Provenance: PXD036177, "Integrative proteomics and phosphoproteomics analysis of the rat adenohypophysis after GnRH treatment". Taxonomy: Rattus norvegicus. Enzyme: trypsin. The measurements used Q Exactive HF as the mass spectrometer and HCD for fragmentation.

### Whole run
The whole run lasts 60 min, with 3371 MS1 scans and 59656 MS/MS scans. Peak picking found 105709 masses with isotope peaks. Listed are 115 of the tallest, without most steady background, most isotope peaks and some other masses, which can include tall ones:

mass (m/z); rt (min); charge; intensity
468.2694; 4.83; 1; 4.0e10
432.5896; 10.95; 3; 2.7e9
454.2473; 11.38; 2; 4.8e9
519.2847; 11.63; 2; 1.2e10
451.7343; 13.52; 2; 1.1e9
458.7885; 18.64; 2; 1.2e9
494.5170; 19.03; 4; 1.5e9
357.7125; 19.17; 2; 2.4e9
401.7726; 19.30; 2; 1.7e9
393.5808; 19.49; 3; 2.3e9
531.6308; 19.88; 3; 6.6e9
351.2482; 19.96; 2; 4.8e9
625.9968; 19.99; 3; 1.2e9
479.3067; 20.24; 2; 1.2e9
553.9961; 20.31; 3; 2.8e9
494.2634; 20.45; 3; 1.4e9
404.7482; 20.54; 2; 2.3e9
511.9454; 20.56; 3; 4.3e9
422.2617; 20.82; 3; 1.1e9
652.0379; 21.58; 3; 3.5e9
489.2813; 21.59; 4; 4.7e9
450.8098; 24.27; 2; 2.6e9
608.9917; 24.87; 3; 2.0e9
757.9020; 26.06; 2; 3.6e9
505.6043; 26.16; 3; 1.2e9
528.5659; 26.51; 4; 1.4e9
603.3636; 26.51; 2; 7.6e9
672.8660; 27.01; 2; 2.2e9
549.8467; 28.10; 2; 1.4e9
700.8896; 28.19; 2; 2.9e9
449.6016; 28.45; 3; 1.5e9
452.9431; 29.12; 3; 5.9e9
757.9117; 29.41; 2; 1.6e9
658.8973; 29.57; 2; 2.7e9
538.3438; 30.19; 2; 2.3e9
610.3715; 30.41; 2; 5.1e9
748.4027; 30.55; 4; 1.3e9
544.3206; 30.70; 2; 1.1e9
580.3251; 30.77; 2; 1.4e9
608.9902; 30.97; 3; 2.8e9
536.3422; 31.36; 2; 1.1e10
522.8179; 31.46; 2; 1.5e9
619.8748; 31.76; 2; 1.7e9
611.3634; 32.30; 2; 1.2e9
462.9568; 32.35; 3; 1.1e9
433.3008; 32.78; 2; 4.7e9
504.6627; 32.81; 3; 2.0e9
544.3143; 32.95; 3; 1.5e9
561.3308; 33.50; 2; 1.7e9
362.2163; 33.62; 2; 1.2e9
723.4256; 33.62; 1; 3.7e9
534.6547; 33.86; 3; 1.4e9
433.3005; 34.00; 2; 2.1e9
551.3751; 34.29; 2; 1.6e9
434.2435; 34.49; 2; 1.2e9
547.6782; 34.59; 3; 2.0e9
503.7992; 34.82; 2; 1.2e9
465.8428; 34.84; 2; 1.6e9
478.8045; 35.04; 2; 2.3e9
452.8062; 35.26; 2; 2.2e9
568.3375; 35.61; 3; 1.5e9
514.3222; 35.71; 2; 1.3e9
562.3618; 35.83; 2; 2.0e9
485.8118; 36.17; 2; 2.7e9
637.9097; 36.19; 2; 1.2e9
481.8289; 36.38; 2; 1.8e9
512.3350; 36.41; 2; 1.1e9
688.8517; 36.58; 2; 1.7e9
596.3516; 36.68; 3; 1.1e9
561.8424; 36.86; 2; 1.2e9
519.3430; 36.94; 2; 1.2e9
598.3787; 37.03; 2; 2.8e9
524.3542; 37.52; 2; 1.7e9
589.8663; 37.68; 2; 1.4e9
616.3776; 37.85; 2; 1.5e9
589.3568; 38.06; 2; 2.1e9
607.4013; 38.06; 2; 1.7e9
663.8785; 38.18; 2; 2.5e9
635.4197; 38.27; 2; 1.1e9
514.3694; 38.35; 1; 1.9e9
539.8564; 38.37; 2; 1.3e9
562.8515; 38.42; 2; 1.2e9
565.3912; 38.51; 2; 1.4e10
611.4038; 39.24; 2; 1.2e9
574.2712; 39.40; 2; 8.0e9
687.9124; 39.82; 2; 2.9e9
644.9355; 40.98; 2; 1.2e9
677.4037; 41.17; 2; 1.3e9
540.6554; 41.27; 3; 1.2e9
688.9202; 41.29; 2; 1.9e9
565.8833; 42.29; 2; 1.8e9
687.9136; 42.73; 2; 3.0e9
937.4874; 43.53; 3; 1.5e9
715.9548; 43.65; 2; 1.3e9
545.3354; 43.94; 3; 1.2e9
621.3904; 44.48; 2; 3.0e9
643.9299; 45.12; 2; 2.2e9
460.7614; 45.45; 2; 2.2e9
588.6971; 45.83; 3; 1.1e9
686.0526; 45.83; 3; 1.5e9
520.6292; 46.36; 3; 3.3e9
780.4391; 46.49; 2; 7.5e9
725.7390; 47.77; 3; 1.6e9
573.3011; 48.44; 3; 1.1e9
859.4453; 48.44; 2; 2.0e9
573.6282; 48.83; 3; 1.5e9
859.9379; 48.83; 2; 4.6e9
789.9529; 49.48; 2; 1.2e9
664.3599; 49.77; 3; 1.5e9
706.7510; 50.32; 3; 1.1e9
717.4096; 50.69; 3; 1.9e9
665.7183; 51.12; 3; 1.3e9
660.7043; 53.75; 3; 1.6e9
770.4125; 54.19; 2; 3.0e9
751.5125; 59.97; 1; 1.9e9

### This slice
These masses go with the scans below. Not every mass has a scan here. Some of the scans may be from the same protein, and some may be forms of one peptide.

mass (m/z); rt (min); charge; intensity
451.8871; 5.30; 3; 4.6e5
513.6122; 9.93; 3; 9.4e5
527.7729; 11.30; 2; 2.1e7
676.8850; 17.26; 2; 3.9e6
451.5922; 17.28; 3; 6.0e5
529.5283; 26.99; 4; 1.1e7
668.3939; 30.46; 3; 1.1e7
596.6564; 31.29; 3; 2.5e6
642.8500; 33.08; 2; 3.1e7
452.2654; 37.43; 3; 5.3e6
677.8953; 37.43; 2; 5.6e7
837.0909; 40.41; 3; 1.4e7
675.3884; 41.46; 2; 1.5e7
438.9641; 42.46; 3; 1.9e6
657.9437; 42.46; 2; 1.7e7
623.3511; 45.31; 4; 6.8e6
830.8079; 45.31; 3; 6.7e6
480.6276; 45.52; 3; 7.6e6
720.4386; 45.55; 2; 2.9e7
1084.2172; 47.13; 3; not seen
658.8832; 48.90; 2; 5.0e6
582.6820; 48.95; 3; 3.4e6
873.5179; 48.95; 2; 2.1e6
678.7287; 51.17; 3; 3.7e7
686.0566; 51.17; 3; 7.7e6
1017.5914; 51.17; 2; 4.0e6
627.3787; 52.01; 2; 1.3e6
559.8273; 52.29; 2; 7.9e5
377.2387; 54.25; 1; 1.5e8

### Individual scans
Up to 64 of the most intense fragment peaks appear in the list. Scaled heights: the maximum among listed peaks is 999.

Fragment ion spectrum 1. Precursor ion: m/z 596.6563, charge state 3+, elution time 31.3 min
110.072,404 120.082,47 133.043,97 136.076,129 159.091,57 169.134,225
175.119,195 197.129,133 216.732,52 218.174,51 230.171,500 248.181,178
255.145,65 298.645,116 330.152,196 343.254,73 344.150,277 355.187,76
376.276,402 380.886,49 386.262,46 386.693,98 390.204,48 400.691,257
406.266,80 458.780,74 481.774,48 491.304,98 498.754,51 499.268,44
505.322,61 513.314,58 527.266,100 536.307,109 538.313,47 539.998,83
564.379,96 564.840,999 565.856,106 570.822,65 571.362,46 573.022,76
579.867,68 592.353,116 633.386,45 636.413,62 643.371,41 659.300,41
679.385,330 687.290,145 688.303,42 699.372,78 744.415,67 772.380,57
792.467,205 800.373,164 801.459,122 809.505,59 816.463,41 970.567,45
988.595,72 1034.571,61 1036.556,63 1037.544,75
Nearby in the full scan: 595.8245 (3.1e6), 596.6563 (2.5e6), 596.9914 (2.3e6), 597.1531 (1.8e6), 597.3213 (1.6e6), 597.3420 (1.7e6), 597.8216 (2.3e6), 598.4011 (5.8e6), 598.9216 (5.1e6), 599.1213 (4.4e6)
Interpretation: (+229.16)-C(+57.02)HC(+57.02)LPVLSTDK(+229.16) (confidence 99%)
Source protein: COP9 signalosome complex subunit 6 (Cops6, A0ABK0L7E1)
Explained peaks:
110.07,Imm-H
133.04,Imm-C(cam)
230.17,tag ion
344.15,b3²⁺
376.28,y1
390.20,b1
400.69,b4²⁺
491.30,y2
498.75,b6²⁺
499.27,a2
527.27,b2
592.35,y3
659.30,a3
679.39,y4
687.29,b3
772.38,a4
792.47,y5
800.37,b4
970.57,y7-H2O
988.60,y7

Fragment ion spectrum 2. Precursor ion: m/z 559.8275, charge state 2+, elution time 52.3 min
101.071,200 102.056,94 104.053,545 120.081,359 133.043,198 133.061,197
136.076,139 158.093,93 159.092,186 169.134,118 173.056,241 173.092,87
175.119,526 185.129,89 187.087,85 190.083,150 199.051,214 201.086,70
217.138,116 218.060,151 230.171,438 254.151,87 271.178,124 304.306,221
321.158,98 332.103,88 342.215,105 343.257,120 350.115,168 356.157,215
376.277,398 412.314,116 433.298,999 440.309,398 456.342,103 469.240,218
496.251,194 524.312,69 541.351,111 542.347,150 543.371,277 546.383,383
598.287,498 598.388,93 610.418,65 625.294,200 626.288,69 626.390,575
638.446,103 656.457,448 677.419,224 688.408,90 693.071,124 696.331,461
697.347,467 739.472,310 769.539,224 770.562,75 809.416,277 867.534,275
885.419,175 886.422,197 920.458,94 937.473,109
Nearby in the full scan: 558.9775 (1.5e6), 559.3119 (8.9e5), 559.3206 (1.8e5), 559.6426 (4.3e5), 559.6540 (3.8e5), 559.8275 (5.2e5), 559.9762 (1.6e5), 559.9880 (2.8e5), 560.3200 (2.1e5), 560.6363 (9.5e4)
Interpretation: (+229.16)-ILSLIC(+57.02)GN (confidence 90%)
Source protein: Phospholipase A-2-activating protein (Plaa, P54319)
Explained peaks:
133.04,Imm-C(cam)
133.06,y1
173.06,y2-NH3
190.08,y2
230.17,tag ion
332.10,y3-H2O
343.26,b1
350.12,y3
456.34,b2
543.37,b3
638.45,b4-H2O
656.46,b4
769.54,b5

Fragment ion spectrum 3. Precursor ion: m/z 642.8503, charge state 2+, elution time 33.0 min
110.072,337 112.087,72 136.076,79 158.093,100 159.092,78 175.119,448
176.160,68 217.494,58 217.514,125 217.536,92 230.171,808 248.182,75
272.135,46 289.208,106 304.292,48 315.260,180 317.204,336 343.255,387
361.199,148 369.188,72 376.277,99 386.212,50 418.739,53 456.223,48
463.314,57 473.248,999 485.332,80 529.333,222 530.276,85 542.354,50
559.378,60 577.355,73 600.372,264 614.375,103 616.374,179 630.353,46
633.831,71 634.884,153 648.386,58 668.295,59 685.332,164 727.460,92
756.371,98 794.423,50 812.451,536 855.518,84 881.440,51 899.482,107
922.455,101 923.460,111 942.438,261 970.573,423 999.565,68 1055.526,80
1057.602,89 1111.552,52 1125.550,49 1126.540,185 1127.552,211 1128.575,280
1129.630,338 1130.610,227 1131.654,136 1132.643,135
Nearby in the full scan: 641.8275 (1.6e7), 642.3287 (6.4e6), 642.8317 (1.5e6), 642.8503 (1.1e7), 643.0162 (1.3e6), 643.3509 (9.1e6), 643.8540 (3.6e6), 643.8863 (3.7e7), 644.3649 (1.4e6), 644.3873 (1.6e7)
Interpretation: (+229.16)-LWAPDSPNR (confidence 99%)
Source protein: Phospholipase A-2-activating protein (Plaa, P54319)
Explained peaks:
112.09,Imm-R-NH3
158.09,y1-NH3
159.09,Imm-W
175.12,y1
230.17,tag ion
272.14,y2-NH3
315.26,a1
343.26,b1
369.19,y3-NH3
386.21,y3
456.22,y4-NH3
473.25,y4
529.33,b2
600.37,b3
668.30,y6-NH3
685.33,y6
756.37,y7
812.45,b5
899.48,b6
942.44,y8

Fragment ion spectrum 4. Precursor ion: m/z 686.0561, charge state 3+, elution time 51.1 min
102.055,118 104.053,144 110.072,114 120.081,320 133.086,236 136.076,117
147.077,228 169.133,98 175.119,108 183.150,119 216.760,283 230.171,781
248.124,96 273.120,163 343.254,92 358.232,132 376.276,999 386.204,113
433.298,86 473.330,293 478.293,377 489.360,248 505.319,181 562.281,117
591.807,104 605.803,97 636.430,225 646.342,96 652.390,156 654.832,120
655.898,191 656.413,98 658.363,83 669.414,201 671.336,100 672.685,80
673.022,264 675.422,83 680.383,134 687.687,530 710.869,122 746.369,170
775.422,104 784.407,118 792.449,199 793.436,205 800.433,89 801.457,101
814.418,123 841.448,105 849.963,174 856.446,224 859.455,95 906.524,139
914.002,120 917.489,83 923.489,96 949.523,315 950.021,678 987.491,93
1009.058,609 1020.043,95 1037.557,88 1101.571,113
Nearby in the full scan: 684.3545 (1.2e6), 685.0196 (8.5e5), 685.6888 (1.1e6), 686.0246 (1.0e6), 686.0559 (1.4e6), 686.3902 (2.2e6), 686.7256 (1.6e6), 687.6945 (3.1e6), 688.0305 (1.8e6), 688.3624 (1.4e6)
Interpretation: unknown

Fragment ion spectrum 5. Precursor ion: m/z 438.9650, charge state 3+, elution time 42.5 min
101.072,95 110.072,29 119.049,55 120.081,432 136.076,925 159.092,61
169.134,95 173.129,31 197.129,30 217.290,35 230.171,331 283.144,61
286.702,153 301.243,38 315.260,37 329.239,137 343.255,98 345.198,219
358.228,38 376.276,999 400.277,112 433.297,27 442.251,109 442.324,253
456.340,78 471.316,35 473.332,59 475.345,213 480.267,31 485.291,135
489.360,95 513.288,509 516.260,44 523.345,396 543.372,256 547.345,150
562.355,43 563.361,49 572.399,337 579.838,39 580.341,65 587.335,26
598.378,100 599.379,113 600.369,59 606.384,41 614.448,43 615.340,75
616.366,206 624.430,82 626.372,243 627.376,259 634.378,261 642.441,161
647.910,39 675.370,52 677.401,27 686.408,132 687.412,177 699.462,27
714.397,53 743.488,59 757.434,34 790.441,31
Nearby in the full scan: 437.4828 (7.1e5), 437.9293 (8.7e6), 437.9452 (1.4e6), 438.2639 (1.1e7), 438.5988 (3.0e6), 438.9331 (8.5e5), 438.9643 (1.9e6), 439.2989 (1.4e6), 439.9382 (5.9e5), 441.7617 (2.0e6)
Interpretation: (+229.16)-IISVTPVK(+229.16) (confidence 99%)
Source protein: Sister chromatid cohesion protein PDS5 homolog A (Pds5a, A4L9P7)
Explained peaks:
230.17,tag ion
286.70,y3²⁺
315.26,a1
343.26,b1
376.28,y1
456.34,b2
475.35,y2
543.37,b3
572.40,y3
614.45,a4
624.43,b4-H2O
642.44,b4
743.49,b5

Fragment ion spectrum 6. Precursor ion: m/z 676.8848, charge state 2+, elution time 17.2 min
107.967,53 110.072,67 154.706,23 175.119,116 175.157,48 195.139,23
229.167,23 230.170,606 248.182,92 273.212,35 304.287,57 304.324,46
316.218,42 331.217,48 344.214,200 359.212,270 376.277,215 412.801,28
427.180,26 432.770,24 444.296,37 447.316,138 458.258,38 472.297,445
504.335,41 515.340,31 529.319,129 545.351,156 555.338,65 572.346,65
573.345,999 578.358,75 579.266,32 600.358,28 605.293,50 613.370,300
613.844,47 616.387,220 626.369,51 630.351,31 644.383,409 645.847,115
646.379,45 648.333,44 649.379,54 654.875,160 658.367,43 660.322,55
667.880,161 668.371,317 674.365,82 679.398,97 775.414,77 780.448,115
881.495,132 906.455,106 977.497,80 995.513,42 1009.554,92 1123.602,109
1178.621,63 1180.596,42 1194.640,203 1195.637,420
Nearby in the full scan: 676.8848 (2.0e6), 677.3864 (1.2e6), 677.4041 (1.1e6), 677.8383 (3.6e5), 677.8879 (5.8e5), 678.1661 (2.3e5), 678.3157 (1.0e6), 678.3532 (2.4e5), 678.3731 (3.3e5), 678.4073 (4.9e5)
Interpretation: (+229.16)-NQTTTMAK(+229.16) (confidence 99%)
Source protein: Nuclear pore complex protein Nup54 (Nup54, P70582)
Explained peaks:
230.17,tag ion
316.22,a1
344.21,b1
376.28,y1
447.32,y2
578.36,y3
667.88,prec-H2O²⁺
668.37,prec-NH3²⁺
674.37,b4
679.40,y4
775.41,b5
780.45,y5
881.50,y6
906.46,b6
977.50,b7
1009.55,y7

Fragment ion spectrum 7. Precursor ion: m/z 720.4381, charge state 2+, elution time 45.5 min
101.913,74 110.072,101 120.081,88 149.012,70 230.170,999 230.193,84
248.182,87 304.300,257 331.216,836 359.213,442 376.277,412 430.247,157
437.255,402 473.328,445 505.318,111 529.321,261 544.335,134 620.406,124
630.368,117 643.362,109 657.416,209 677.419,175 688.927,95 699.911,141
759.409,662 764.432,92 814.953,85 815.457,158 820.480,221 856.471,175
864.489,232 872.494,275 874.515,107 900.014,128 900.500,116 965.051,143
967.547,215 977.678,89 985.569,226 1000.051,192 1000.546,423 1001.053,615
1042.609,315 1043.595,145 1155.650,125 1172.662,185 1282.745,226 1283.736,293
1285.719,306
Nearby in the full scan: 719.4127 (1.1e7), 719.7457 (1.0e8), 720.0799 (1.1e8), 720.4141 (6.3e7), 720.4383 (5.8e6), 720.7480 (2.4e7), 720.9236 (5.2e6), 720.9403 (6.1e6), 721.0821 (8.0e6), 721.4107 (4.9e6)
Interpretation: (+229.16)-TVNIYFPK(+229.16) (confidence 99%)
Source protein: Phospholipase A-2-activating protein (Plaa, P54319)
Explained peaks:
120.08,Imm-F
230.17,tag ion
331.22,b1
376.28,y1
473.33,y2
544.34,b3
620.41,y3
657.42,b4
820.48,b5
967.55,b6

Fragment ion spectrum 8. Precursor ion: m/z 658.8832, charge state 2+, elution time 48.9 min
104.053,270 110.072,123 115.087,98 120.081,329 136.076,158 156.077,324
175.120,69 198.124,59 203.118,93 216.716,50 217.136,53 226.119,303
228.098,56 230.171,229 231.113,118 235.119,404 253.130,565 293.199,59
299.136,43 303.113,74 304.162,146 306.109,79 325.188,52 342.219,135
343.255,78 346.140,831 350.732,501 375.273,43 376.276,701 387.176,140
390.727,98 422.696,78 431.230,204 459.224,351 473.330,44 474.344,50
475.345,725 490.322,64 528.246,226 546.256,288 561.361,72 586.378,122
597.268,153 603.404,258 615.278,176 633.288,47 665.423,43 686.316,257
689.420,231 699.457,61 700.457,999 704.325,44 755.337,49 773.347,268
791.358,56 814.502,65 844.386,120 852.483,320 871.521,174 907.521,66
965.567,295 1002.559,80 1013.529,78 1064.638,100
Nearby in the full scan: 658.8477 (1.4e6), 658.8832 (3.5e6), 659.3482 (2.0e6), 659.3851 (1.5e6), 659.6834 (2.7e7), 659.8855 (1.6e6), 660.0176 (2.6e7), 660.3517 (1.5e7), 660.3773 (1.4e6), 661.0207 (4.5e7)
Interpretation: (+229.16)-IFAQYLVPH (confidence 99%)
Source protein: Sister chromatid cohesion protein PDS5 homolog A (Pds5a, A4L9P7)
Explained peaks:
110.07,Imm-H
120.08,Imm-F
136.08,Imm-Y
156.08,y1
230.17,tag ion
235.12,y2-H2O
253.13,y2
343.26,b1
490.32,b2
561.36,b3
689.42,b4
852.48,b5
965.57,b6
1064.64,b7

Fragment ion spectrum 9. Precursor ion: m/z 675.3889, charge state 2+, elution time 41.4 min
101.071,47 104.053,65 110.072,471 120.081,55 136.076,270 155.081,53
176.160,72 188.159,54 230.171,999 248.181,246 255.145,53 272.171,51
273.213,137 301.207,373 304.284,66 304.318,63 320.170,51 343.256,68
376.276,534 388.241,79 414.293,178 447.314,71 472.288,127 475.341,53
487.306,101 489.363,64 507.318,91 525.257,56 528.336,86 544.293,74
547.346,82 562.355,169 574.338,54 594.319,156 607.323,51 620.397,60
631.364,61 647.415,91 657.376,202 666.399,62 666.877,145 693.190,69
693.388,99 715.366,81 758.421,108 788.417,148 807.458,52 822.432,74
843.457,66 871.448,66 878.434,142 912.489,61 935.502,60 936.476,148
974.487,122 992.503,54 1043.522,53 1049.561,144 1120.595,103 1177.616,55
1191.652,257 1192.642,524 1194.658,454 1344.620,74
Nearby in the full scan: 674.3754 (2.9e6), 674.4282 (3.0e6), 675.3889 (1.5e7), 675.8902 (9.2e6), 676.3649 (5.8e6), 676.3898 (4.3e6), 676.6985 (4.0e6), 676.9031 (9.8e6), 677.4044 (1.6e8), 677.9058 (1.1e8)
Interpretation: (+229.16)-ALNEMWK(+229.16) (confidence 99%)
Source protein: Sister chromatid cohesion protein PDS5 homolog A (Pds5a, A4L9P7) (or a close relative)
Explained peaks:
104.05,Imm-M
230.17,tag ion
273.21,a1
301.21,b1
376.28,y1
414.29,b2
528.34,b3
562.36,y2
657.38,b4
666.88,prec-NH3²⁺
693.39,y3
788.42,b5
822.43,y4
936.48,y5
974.49,b6
1049.56,y6

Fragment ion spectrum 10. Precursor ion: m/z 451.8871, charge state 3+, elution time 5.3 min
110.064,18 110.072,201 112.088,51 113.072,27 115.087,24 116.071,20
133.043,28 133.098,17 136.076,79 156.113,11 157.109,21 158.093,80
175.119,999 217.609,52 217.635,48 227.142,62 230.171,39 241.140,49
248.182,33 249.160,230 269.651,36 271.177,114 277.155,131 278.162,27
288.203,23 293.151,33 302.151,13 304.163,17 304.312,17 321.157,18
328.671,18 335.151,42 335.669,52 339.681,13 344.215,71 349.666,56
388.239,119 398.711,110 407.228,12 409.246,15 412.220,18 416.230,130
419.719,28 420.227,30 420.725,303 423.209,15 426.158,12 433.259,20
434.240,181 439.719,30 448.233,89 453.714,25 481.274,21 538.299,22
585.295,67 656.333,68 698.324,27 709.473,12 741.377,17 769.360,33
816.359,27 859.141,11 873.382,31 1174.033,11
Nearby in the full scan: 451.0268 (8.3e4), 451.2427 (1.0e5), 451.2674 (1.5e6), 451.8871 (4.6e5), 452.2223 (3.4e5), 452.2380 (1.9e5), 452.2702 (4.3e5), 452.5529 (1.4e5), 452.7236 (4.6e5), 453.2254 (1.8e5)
Interpretation: (+229.16)-NHGC(+57.02)AHIC(+57.02)R (confidence 99%)
Source protein: Transcription factor IIIA (rCG_60573, A6JJP6)
Explained peaks:
110.07,Imm-H
112.09,Imm-R-NH3
133.04,Imm-C(cam)
157.11,y1-H2O
158.09,y1-NH3
175.12,y1
230.17,tag ion
241.14,b2²⁺
269.65,b3²⁺
293.15,y4²⁺
328.67,y5²⁺
335.15,y2
344.22,b1
349.67,b4²⁺
426.16,int(HGC(+57.02)A)
448.23,y3
453.71,b6²⁺
481.27,b2
538.30,b3
585.30,y4
656.33,y5
698.32,b4
769.36,b5
816.36,y6
873.38,y7

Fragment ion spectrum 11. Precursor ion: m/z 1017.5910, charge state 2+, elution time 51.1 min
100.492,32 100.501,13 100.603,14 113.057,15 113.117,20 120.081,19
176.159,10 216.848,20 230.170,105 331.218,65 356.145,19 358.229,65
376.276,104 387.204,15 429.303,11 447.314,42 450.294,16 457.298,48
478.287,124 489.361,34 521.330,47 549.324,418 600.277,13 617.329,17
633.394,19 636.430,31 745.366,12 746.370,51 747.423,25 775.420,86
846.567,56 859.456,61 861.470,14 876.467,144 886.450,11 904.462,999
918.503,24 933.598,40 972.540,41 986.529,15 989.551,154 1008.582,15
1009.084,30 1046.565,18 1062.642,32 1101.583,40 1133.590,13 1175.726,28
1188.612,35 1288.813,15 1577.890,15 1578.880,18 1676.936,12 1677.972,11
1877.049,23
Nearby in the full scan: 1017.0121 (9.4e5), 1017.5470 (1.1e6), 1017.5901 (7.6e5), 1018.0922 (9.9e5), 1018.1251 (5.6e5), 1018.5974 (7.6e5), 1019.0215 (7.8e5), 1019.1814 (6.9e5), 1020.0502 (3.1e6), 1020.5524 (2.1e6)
Interpretation: (+229.16)-QVC(+57.02)EIIESPLFLK(+229.16) (confidence 99%)
Source protein: COP9 signalosome complex subunit 6 (Cops6, A0ABK0L7E1)
Explained peaks:
120.08,Imm-F
230.17,tag ion
358.23,b1
376.28,y1
429.30,a2
457.30,b2
489.36,y2
617.33,b3
636.43,y3
746.37,b4
846.57,y5
859.46,b5
933.60,y6
972.54,b6
1008.58,prec-H2O²⁺
1009.08,prec-NH3²⁺
1062.64,y7
1101.58,b7
1175.73,y8
1188.61,b8
1288.81,y9
1577.89,y11
1578.88,y11 M+1

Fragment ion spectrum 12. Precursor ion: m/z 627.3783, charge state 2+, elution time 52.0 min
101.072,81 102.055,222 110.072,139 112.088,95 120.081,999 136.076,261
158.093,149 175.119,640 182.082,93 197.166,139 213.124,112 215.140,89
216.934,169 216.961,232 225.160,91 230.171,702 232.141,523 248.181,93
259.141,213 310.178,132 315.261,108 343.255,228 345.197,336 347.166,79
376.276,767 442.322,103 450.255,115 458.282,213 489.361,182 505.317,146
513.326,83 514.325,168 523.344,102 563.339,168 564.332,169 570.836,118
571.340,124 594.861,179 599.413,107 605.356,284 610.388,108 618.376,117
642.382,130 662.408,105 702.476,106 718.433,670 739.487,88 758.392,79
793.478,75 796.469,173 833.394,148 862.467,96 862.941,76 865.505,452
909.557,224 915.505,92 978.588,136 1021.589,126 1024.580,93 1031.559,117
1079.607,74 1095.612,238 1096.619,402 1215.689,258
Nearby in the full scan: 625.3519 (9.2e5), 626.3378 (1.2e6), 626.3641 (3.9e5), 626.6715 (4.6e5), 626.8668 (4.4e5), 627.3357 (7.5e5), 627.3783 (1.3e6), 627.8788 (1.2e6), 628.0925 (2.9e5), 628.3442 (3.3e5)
Interpretation: (+229.16)-DIFLFITR (confidence 99%)
Source protein: Sister chromatid cohesion protein PDS5 homolog A (Pds5a, A4L9P7)
Explained peaks:
112.09,Imm-R-NH3
120.08,Imm-F
158.09,y1-NH3
175.12,y1
230.17,tag ion
259.14,y2-NH3
345.20,b1
458.28,b2
605.36,b3
618.38,prec-H2O²⁺
718.43,b4
796.47,y6
865.51,b5
909.56,y7
978.59,b6

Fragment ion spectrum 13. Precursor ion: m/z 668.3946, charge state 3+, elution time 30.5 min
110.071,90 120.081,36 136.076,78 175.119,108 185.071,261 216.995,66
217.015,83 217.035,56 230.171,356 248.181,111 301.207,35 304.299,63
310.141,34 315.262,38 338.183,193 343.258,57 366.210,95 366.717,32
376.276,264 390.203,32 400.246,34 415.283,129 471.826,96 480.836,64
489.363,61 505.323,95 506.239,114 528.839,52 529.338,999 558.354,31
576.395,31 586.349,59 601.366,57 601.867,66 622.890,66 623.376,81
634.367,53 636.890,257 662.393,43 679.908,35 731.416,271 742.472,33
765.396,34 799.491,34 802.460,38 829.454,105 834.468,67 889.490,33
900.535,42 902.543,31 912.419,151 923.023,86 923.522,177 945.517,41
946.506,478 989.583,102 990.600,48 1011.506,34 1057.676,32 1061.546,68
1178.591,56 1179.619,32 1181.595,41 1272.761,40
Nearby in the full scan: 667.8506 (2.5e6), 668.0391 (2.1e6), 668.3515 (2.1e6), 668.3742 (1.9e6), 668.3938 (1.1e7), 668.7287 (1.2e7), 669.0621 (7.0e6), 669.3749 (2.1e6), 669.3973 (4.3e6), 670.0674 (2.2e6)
Interpretation: (+229.16)-LK(+229.16)ELN(+0.98)GSAPEEK(+229.16) (confidence 99%)
Source protein: Phospholipase A-2-activating protein (Plaa, P54319)
Explained peaks:
230.17,tag ion
315.26,a1
343.26,b1
366.21,y4²⁺
376.28,y1
415.28,b3²⁺
471.83,b4²⁺
505.32,y2
529.34,b5²⁺
601.37,b7²⁺
601.87,b7²⁺ M+1
634.37,y3
636.89,b8²⁺
662.39,prec-H2O³⁺
731.42,y4
802.46,y5
889.49,y6
946.51,y7
1057.68,b5
1061.55,y8
1272.76,b8

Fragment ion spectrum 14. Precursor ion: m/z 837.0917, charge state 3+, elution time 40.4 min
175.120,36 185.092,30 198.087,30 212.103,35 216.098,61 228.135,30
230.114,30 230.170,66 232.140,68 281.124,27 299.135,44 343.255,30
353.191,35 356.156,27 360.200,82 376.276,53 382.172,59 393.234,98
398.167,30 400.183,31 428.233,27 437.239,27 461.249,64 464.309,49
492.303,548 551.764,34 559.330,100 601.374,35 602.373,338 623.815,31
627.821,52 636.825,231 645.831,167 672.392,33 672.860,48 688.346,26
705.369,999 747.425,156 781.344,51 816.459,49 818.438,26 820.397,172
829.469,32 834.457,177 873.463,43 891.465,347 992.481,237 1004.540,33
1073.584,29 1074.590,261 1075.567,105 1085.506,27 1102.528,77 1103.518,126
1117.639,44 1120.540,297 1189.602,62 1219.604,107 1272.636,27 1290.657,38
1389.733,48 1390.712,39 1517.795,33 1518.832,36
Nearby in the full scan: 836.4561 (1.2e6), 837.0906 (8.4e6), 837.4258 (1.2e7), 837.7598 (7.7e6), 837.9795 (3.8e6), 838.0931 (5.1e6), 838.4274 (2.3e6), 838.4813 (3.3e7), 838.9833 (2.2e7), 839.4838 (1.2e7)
Interpretation: (+229.16)-YVPGTSGPSNTVQTADPFTGAGR (confidence 99%)
Source protein: Phospholipase A-2-activating protein (Plaa, P54319)
Explained peaks:
175.12,y1
185.09,int(PS)
198.09,int(NT-H2O)
212.10,int(QT-H2O)
216.10,int(NT)
228.14,int(VQ)
230.11,int(QT)
230.17,tag ion
232.14,y2
281.12,int(PSN-H2O)
299.14,int(PSN)
353.19,y7²⁺
356.16,int(GPSN)
360.20,y4
393.23,b1
400.18,int(PSNT)
461.25,y5
464.31,a2
492.30,b2
551.76,y11-H2O²⁺
688.35,y7-NH3
705.37,y7
747.43,b5
820.40,y8
834.46,b6
873.46,b7-H2O
992.48,y10
1075.57,b9
1102.53,y11-H2O
1103.52,y11-NH3
1120.54,y11
1189.60,b10
1219.60,y12
1272.64,b11-H2O
1290.66,b11
1389.73,b12
1517.80,b13

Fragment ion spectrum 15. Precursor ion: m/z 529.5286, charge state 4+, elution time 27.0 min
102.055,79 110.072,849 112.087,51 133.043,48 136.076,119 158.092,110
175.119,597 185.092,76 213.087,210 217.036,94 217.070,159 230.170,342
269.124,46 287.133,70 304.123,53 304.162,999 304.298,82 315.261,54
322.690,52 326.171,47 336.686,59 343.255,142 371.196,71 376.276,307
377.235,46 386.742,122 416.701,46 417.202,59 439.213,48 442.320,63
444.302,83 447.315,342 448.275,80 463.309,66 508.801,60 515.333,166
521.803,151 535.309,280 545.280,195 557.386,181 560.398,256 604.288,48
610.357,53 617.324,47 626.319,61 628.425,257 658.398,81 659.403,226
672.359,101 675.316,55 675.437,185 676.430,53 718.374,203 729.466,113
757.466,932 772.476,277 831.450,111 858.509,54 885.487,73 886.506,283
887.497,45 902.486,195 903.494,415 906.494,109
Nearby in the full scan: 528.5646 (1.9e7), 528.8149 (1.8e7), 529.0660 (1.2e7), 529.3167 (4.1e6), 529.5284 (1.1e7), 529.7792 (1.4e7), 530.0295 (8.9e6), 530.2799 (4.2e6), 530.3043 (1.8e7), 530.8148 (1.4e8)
Interpretation: (+229.16)-FASHC(+57.02)LM(+15.99)NHPDLAK(+229.16) (confidence 99%)
Source protein: Sister chromatid cohesion protein PDS5 homolog A (Pds5a, A4L9P7) (or a close relative)
Explained peaks:
110.07,Imm-H
133.04,Imm-C(cam)
230.17,tag ion
326.17,int(PDL)
336.69,b4²⁺
376.28,y1
377.24,b1
386.74,y5²⁺
416.70,b5²⁺
447.32,y2
448.28,b2
535.31,b3
560.40,y3
658.40,y4-NH3
772.48,y5

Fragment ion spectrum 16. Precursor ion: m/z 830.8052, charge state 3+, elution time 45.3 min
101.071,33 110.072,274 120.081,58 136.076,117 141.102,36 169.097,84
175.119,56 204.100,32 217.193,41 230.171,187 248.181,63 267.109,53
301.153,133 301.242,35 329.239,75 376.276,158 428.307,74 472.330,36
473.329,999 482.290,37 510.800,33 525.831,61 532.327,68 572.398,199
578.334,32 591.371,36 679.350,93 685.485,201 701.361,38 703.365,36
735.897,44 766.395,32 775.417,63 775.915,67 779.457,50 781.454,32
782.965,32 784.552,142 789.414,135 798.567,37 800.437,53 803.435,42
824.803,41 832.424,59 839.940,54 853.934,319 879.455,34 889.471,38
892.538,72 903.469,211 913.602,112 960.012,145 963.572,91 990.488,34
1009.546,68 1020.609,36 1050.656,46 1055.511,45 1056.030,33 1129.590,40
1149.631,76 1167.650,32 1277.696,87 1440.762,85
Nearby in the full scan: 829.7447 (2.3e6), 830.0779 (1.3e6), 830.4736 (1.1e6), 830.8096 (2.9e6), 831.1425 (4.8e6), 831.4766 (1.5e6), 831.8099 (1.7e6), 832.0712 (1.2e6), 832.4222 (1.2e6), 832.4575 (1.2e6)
Interpretation: (+229.16)-VVYSTLAGEQYHEVLVPK(+229.16) (confidence 99%)
Source protein: Tenascin-R (Tnr, Q05546)
Explained peaks:
101.07,Imm-Q
110.07,Imm-H
136.08,Imm-Y
230.17,tag ion
267.11,int(HE)
301.24,a1
329.24,b1
376.28,y1
428.31,b2
473.33,y2
525.83,y7²⁺
572.40,y3
591.37,b3
685.49,y4
779.46,b5
784.55,y5
789.41,b12²⁺
824.80,prec-H2O³⁺
853.93,b13²⁺
892.54,b6
903.47,b14²⁺
913.60,y6
960.01,b15²⁺
963.57,b7
1009.55,b16²⁺
1050.66,y7
1149.63,b9
1277.70,b10
1440.76,b11

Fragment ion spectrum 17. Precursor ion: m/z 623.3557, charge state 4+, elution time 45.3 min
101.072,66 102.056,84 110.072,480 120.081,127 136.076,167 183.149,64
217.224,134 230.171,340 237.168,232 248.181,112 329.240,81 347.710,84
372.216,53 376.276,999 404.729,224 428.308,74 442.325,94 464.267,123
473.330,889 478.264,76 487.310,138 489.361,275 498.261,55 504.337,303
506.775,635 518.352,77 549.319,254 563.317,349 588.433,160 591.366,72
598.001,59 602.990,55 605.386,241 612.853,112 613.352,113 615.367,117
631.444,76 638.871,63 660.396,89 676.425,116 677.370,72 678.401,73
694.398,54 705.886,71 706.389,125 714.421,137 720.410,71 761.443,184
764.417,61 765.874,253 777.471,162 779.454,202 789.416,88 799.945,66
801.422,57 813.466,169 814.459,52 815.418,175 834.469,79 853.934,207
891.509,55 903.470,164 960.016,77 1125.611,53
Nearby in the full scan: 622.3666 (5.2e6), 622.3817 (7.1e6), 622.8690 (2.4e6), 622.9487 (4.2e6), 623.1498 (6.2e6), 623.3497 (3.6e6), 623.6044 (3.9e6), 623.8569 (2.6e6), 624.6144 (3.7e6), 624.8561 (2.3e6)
Same neutral mass as scan 16, at another charge and at about the same time. The peaks in common include scan 16's b3, b5, b12²⁺, b13²⁺, b14²⁺, b15²⁺, y1 and y2.
Interpretation: (+229.16)-VVYSTLAGEQYHEVLVPK(+229.16) (confidence 99%)
Source protein: Tenascin-R (Tnr, Q05546)
Explained peaks:
101.07,Imm-Q
102.06,Imm-E
110.07,Imm-H
136.08,Imm-Y
230.17,tag ion
237.17,y2²⁺
329.24,b1
376.28,y1
428.31,b2
473.33,y2
591.37,b3
660.40,b4-H2O
678.40,b4
761.44,b5-H2O
764.42,y11²⁺
779.45,b5
789.42,b12²⁺
799.95,y12²⁺
853.93,b13²⁺
903.47,b14²⁺
960.02,b15²⁺

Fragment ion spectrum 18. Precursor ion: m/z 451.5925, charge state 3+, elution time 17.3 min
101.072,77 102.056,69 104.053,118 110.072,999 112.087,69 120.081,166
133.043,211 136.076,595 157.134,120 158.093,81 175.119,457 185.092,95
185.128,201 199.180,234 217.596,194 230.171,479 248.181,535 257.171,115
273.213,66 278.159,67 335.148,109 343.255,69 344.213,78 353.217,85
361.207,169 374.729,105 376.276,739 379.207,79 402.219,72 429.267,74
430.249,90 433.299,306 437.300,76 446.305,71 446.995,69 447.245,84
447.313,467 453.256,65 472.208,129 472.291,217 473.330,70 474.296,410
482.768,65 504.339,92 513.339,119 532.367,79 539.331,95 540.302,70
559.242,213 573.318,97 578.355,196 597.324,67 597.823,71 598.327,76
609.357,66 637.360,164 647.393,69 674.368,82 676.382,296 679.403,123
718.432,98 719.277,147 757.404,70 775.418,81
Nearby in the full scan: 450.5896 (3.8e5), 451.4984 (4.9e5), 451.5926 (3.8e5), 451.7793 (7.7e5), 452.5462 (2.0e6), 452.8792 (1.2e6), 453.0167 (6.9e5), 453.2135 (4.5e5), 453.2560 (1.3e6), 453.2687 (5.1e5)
The same neutral mass as scan 6, at another charge and at about the same time. The peaks in common include that scan's b1, b4, b5, y1, y2, y3 and y4.
Interpretation: (+229.16)-NQTTTMAK(+229.16) (confidence 99%)
Source protein: Nuclear pore complex protein Nup54 (Nup54, P70582)
Explained peaks:
101.07,Imm-Q
104.05,Imm-M
230.17,tag ion
344.21,b1
376.28,y1
447.31,y2
573.32,b3
578.36,y3
674.37,b4
679.40,y4
757.40,b5-H2O
775.42,b5
Likely interfering peptide: (+229.16)-MIYC(+57.02)SHC(+57.02)R, charge 3, m/z 452.54; its peaks: y1 175.12, y2 335.15, y3 472.21, b2 474.30, y4 559.24, b3 637.36, y5 719.28

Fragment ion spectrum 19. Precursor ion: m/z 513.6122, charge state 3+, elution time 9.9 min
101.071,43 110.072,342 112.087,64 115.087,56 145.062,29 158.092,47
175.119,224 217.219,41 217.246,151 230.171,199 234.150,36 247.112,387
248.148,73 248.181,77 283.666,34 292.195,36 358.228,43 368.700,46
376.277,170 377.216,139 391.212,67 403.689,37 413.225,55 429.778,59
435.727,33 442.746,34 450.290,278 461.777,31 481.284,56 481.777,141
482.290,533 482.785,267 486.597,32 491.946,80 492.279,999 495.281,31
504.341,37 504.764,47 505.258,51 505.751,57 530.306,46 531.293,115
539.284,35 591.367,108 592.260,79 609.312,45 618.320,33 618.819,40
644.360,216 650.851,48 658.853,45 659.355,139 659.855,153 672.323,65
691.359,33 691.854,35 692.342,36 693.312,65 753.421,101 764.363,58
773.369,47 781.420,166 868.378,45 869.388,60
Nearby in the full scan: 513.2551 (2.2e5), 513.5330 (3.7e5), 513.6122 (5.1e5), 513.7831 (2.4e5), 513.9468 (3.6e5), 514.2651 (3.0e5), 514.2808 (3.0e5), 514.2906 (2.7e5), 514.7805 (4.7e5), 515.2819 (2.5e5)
Interpretation: (+229.16)-GPFSYNLQEVR (confidence 40%)
Source protein: Type II iodothyronine deiodinase (Dio2, P70551), if the peptide is right
Explained peaks:
101.07,Imm-Q
112.09,Imm-R-NH3
158.09,y1-NH3
175.12,y1
230.17,tag ion
504.76,y8²⁺
531.29,y4
618.32,y10-NH3²⁺
618.82,y10-NH3²⁺ M+1
644.36,y5
753.42,a5
781.42,b5

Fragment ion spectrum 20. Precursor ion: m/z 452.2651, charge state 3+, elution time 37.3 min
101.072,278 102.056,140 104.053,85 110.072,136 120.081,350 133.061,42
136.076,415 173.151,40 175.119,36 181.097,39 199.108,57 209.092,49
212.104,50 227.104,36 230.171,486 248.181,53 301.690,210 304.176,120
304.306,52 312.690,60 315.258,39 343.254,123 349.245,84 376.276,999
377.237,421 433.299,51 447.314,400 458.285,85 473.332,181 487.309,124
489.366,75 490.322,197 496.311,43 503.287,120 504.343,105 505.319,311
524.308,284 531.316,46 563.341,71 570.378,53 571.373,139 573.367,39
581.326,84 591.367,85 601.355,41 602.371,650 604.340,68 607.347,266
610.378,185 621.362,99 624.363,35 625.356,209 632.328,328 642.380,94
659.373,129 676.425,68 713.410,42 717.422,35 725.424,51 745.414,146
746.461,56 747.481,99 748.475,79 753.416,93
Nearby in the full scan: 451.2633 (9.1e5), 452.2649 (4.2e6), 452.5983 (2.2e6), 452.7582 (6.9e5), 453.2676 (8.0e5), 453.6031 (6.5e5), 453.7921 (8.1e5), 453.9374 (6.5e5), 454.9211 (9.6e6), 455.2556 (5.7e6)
Interpretation: (+229.16)-FFTQPEK(+229.16) (confidence 95%)
Source protein: Sister chromatid cohesion protein PDS5 homolog A (Pds5a, A4L9P7)
Explained peaks:
101.07,Imm-Q
102.06,Imm-E
120.08,Imm-F
199.11,int(PE-CO)
209.09,int(PE-H2O)
227.10,int(PE)
230.17,tag ion
301.69,y3²⁺
349.25,a1
376.28,y1
377.24,b1
487.31,y2-H2O
496.31,a2
505.32,y2
524.31,b2
602.37,y3
607.35,b3-H2O
625.36,b3
713.41,y4-NH3
725.42,a4
753.42,b4

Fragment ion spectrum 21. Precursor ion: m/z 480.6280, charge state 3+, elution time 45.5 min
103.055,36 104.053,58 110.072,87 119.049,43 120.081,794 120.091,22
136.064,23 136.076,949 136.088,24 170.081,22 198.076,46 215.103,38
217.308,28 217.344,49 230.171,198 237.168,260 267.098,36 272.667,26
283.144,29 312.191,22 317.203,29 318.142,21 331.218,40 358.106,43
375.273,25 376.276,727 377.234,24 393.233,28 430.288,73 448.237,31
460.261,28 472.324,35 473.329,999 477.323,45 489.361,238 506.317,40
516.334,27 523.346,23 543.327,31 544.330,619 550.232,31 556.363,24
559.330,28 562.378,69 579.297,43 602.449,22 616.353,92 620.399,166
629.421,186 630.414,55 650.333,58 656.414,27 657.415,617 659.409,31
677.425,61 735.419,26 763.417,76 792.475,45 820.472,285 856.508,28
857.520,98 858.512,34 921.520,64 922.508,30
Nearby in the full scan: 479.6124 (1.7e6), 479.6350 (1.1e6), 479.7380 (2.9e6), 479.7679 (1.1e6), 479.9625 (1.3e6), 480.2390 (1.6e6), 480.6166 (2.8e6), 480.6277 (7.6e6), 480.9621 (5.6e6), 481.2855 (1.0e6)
The same neutral mass as scan 7, in a different charge state and at about the same time. Shared peaks include that scan's b1, b3, b4, b5, y1, y2 and y3.
Interpretation: (+229.16)-TVNIYFPK(+229.16) (confidence 99%)
Source protein: Phospholipase A-2-activating protein (Plaa, P54319)
Explained peaks:
120.08,Imm-F
136.08,Imm-Y
230.17,tag ion
237.17,y2²⁺
331.22,b1
376.28,y1
430.29,b2
473.33,y2
516.33,a3
544.33,b3
620.40,y3
629.42,a4
657.42,b4
820.47,b5

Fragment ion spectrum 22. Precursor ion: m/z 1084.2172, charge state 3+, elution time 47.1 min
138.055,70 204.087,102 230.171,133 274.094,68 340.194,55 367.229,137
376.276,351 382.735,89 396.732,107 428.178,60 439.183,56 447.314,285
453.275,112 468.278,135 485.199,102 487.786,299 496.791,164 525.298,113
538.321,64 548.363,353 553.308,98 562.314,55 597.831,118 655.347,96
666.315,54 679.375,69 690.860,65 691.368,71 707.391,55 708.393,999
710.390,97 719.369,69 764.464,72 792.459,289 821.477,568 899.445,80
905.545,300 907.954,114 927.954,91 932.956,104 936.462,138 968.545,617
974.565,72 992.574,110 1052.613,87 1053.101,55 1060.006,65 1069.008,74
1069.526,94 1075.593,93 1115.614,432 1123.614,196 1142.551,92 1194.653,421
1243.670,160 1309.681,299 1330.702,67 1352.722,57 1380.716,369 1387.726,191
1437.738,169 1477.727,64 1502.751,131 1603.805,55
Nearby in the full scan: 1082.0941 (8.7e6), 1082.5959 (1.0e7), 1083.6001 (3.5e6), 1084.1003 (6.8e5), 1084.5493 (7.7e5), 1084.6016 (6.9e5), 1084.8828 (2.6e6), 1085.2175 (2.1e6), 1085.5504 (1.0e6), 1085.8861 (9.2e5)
Interpretation: (+229.16)-HTGPGILSMAN(+0.98)AGPNTNGSQFFIC(+57.02)TAK(+229.16) (confidence 98%)
Source protein: Peptidyl-prolyl cis-trans isomerase A (Ppia, P10111)
Explained peaks:
230.17,tag ion
340.19,b5²⁺
367.23,b1
376.28,y1
396.73,b6²⁺
447.31,y2
453.28,b7²⁺
468.28,b2
487.79,b8-H2O²⁺
496.79,b8²⁺
525.30,b3
548.36,y3
553.31,b9-H2O²⁺
562.31,b9²⁺
597.83,b10²⁺
655.35,b11²⁺
679.38,b5
690.86,b12²⁺
691.37,y4-NH3
708.39,y4
719.37,b13²⁺
764.46,a6
792.46,b6
821.48,y5
905.55,b7
968.55,y6
974.57,b8-H2O
992.57,b8
1060.01,b20-NH3²⁺
1115.61,y7
1123.61,b9
1194.65,b10
1243.67,y8
1309.68,b11
1330.70,y9
1352.72,a12
1380.72,b12
1387.73,y10
1437.74,b13

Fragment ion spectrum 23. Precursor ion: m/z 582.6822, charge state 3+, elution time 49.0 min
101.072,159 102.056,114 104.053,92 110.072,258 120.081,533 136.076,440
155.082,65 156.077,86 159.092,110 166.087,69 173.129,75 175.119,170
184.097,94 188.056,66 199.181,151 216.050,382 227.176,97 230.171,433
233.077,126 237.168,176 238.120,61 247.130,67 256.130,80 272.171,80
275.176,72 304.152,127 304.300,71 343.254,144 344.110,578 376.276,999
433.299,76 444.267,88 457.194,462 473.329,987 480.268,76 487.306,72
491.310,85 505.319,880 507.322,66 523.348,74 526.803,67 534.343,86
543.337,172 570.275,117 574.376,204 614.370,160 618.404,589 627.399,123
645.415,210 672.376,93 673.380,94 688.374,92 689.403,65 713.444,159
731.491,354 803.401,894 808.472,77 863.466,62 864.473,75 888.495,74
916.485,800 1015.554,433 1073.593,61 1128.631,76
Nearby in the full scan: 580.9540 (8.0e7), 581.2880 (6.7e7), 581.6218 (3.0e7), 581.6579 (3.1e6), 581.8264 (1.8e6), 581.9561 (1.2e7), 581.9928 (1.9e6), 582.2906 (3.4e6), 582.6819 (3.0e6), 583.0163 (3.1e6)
Interpretation: (+229.16)-LTEDDLVLLEK(+229.16) (confidence 99%)
Source protein: Phospholipase A-2-activating protein (Plaa, P54319)
Explained peaks:
102.06,Imm-E
230.17,tag ion
343.25,b1
376.28,y1
487.31,y2-H2O
505.32,y2
618.40,y3
688.37,b4
731.49,y4
803.40,b5
888.50,a6
916.49,b6
1015.55,b7
1128.63,b8

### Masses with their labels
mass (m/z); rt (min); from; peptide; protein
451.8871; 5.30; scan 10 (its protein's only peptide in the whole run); (+229.16)-NHGC(+57.02)AHIC(+57.02)R; Transcription factor IIIA (A6JJP6) (rests on one peptide)
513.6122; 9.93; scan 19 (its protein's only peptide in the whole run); (+229.16)-GPFSYNLQEVR (only a guess); Dio2, if the peptide is right (rests on one peptide)
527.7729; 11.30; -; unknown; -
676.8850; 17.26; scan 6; (+229.16)-NQTTTMAK(+229.16); Nup54
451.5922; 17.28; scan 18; (+229.16)-NQTTTMAK(+229.16); Nup54
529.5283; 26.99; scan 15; (+229.16)-FASHC(+57.02)LM(+15.99)NHPDLAK(+229.16); Pds5a (or a close relative)
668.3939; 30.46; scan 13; (+229.16)-LK(+229.16)ELN(+0.98)GSAPEEK(+229.16); Plaa
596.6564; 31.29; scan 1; (+229.16)-C(+57.02)HC(+57.02)LPVLSTDK(+229.16); Cops6
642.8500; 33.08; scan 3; (+229.16)-LWAPDSPNR; Plaa
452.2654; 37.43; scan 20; (+229.16)-FFTQPEK(+229.16); Pds5a
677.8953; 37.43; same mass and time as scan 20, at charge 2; (+229.16)-FFTQPEK(+229.16); Pds5a
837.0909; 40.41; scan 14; (+229.16)-YVPGTSGPSNTVQTADPFTGAGR; Plaa
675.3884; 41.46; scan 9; (+229.16)-ALNEMWK(+229.16); Pds5a (or a close relative)
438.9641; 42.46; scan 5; (+229.16)-IISVTPVK(+229.16); Pds5a
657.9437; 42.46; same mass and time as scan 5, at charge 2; (+229.16)-IISVTPVK(+229.16); Pds5a
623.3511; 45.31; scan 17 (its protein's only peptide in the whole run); (+229.16)-VVYSTLAGEQYHEVLVPK(+229.16); Tnr (rests on one peptide)
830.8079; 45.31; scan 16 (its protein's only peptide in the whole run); (+229.16)-VVYSTLAGEQYHEVLVPK(+229.16); Tnr (rests on one peptide)
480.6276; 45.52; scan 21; (+229.16)-TVNIYFPK(+229.16); Plaa
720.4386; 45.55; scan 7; (+229.16)-TVNIYFPK(+229.16); Plaa
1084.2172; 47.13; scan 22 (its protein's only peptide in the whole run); (+229.16)-HTGPGILSMAN(+0.98)AGPNTNGSQFFIC(+57.02)TAK(+229.16); Ppia (rests on one peptide)
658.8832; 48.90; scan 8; (+229.16)-IFAQYLVPH; Pds5a
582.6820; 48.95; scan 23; (+229.16)-LTEDDLVLLEK(+229.16); Plaa
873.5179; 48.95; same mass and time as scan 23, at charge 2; (+229.16)-LTEDDLVLLEK(+229.16); Plaa
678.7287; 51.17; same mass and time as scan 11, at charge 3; (+229.16)-QVC(+57.02)EIIESPLFLK(+229.16); Cops6
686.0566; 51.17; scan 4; unknown; -
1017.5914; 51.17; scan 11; (+229.16)-QVC(+57.02)EIIESPLFLK(+229.16); Cops6
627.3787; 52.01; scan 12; (+229.16)-DIFLFITR; Pds5a
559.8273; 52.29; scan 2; (+229.16)-ILSLIC(+57.02)GN; Plaa
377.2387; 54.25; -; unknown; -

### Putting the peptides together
- Scans 1 and 11: 2 peptides of COP9 signalosome complex subunit 6 (Cops6, A0ABK0L7E1). These scans cover residues 187-199 and 310-320 of its 373 residues.
- Scans 2, 3, 7, 13, 14, 21 and 23: 6 peptides of Phospholipase A-2-activating protein (Plaa, P54319). These scans cover residues 45-53, 477-499, 530-537, 555-566 and 568-586 of its 795 residues.
- Scans 5, 8, 9, 12, 15 and 20: 6 peptides of Sister chromatid cohesion protein PDS5 homolog A (Pds5a, A4L9P7). These scans cover residues 114-121, 345-358, 467-475, 500-506, 1106-1112 and 1203-1210 of its 1333 residues. 2 of the peptides could also come from a close relative.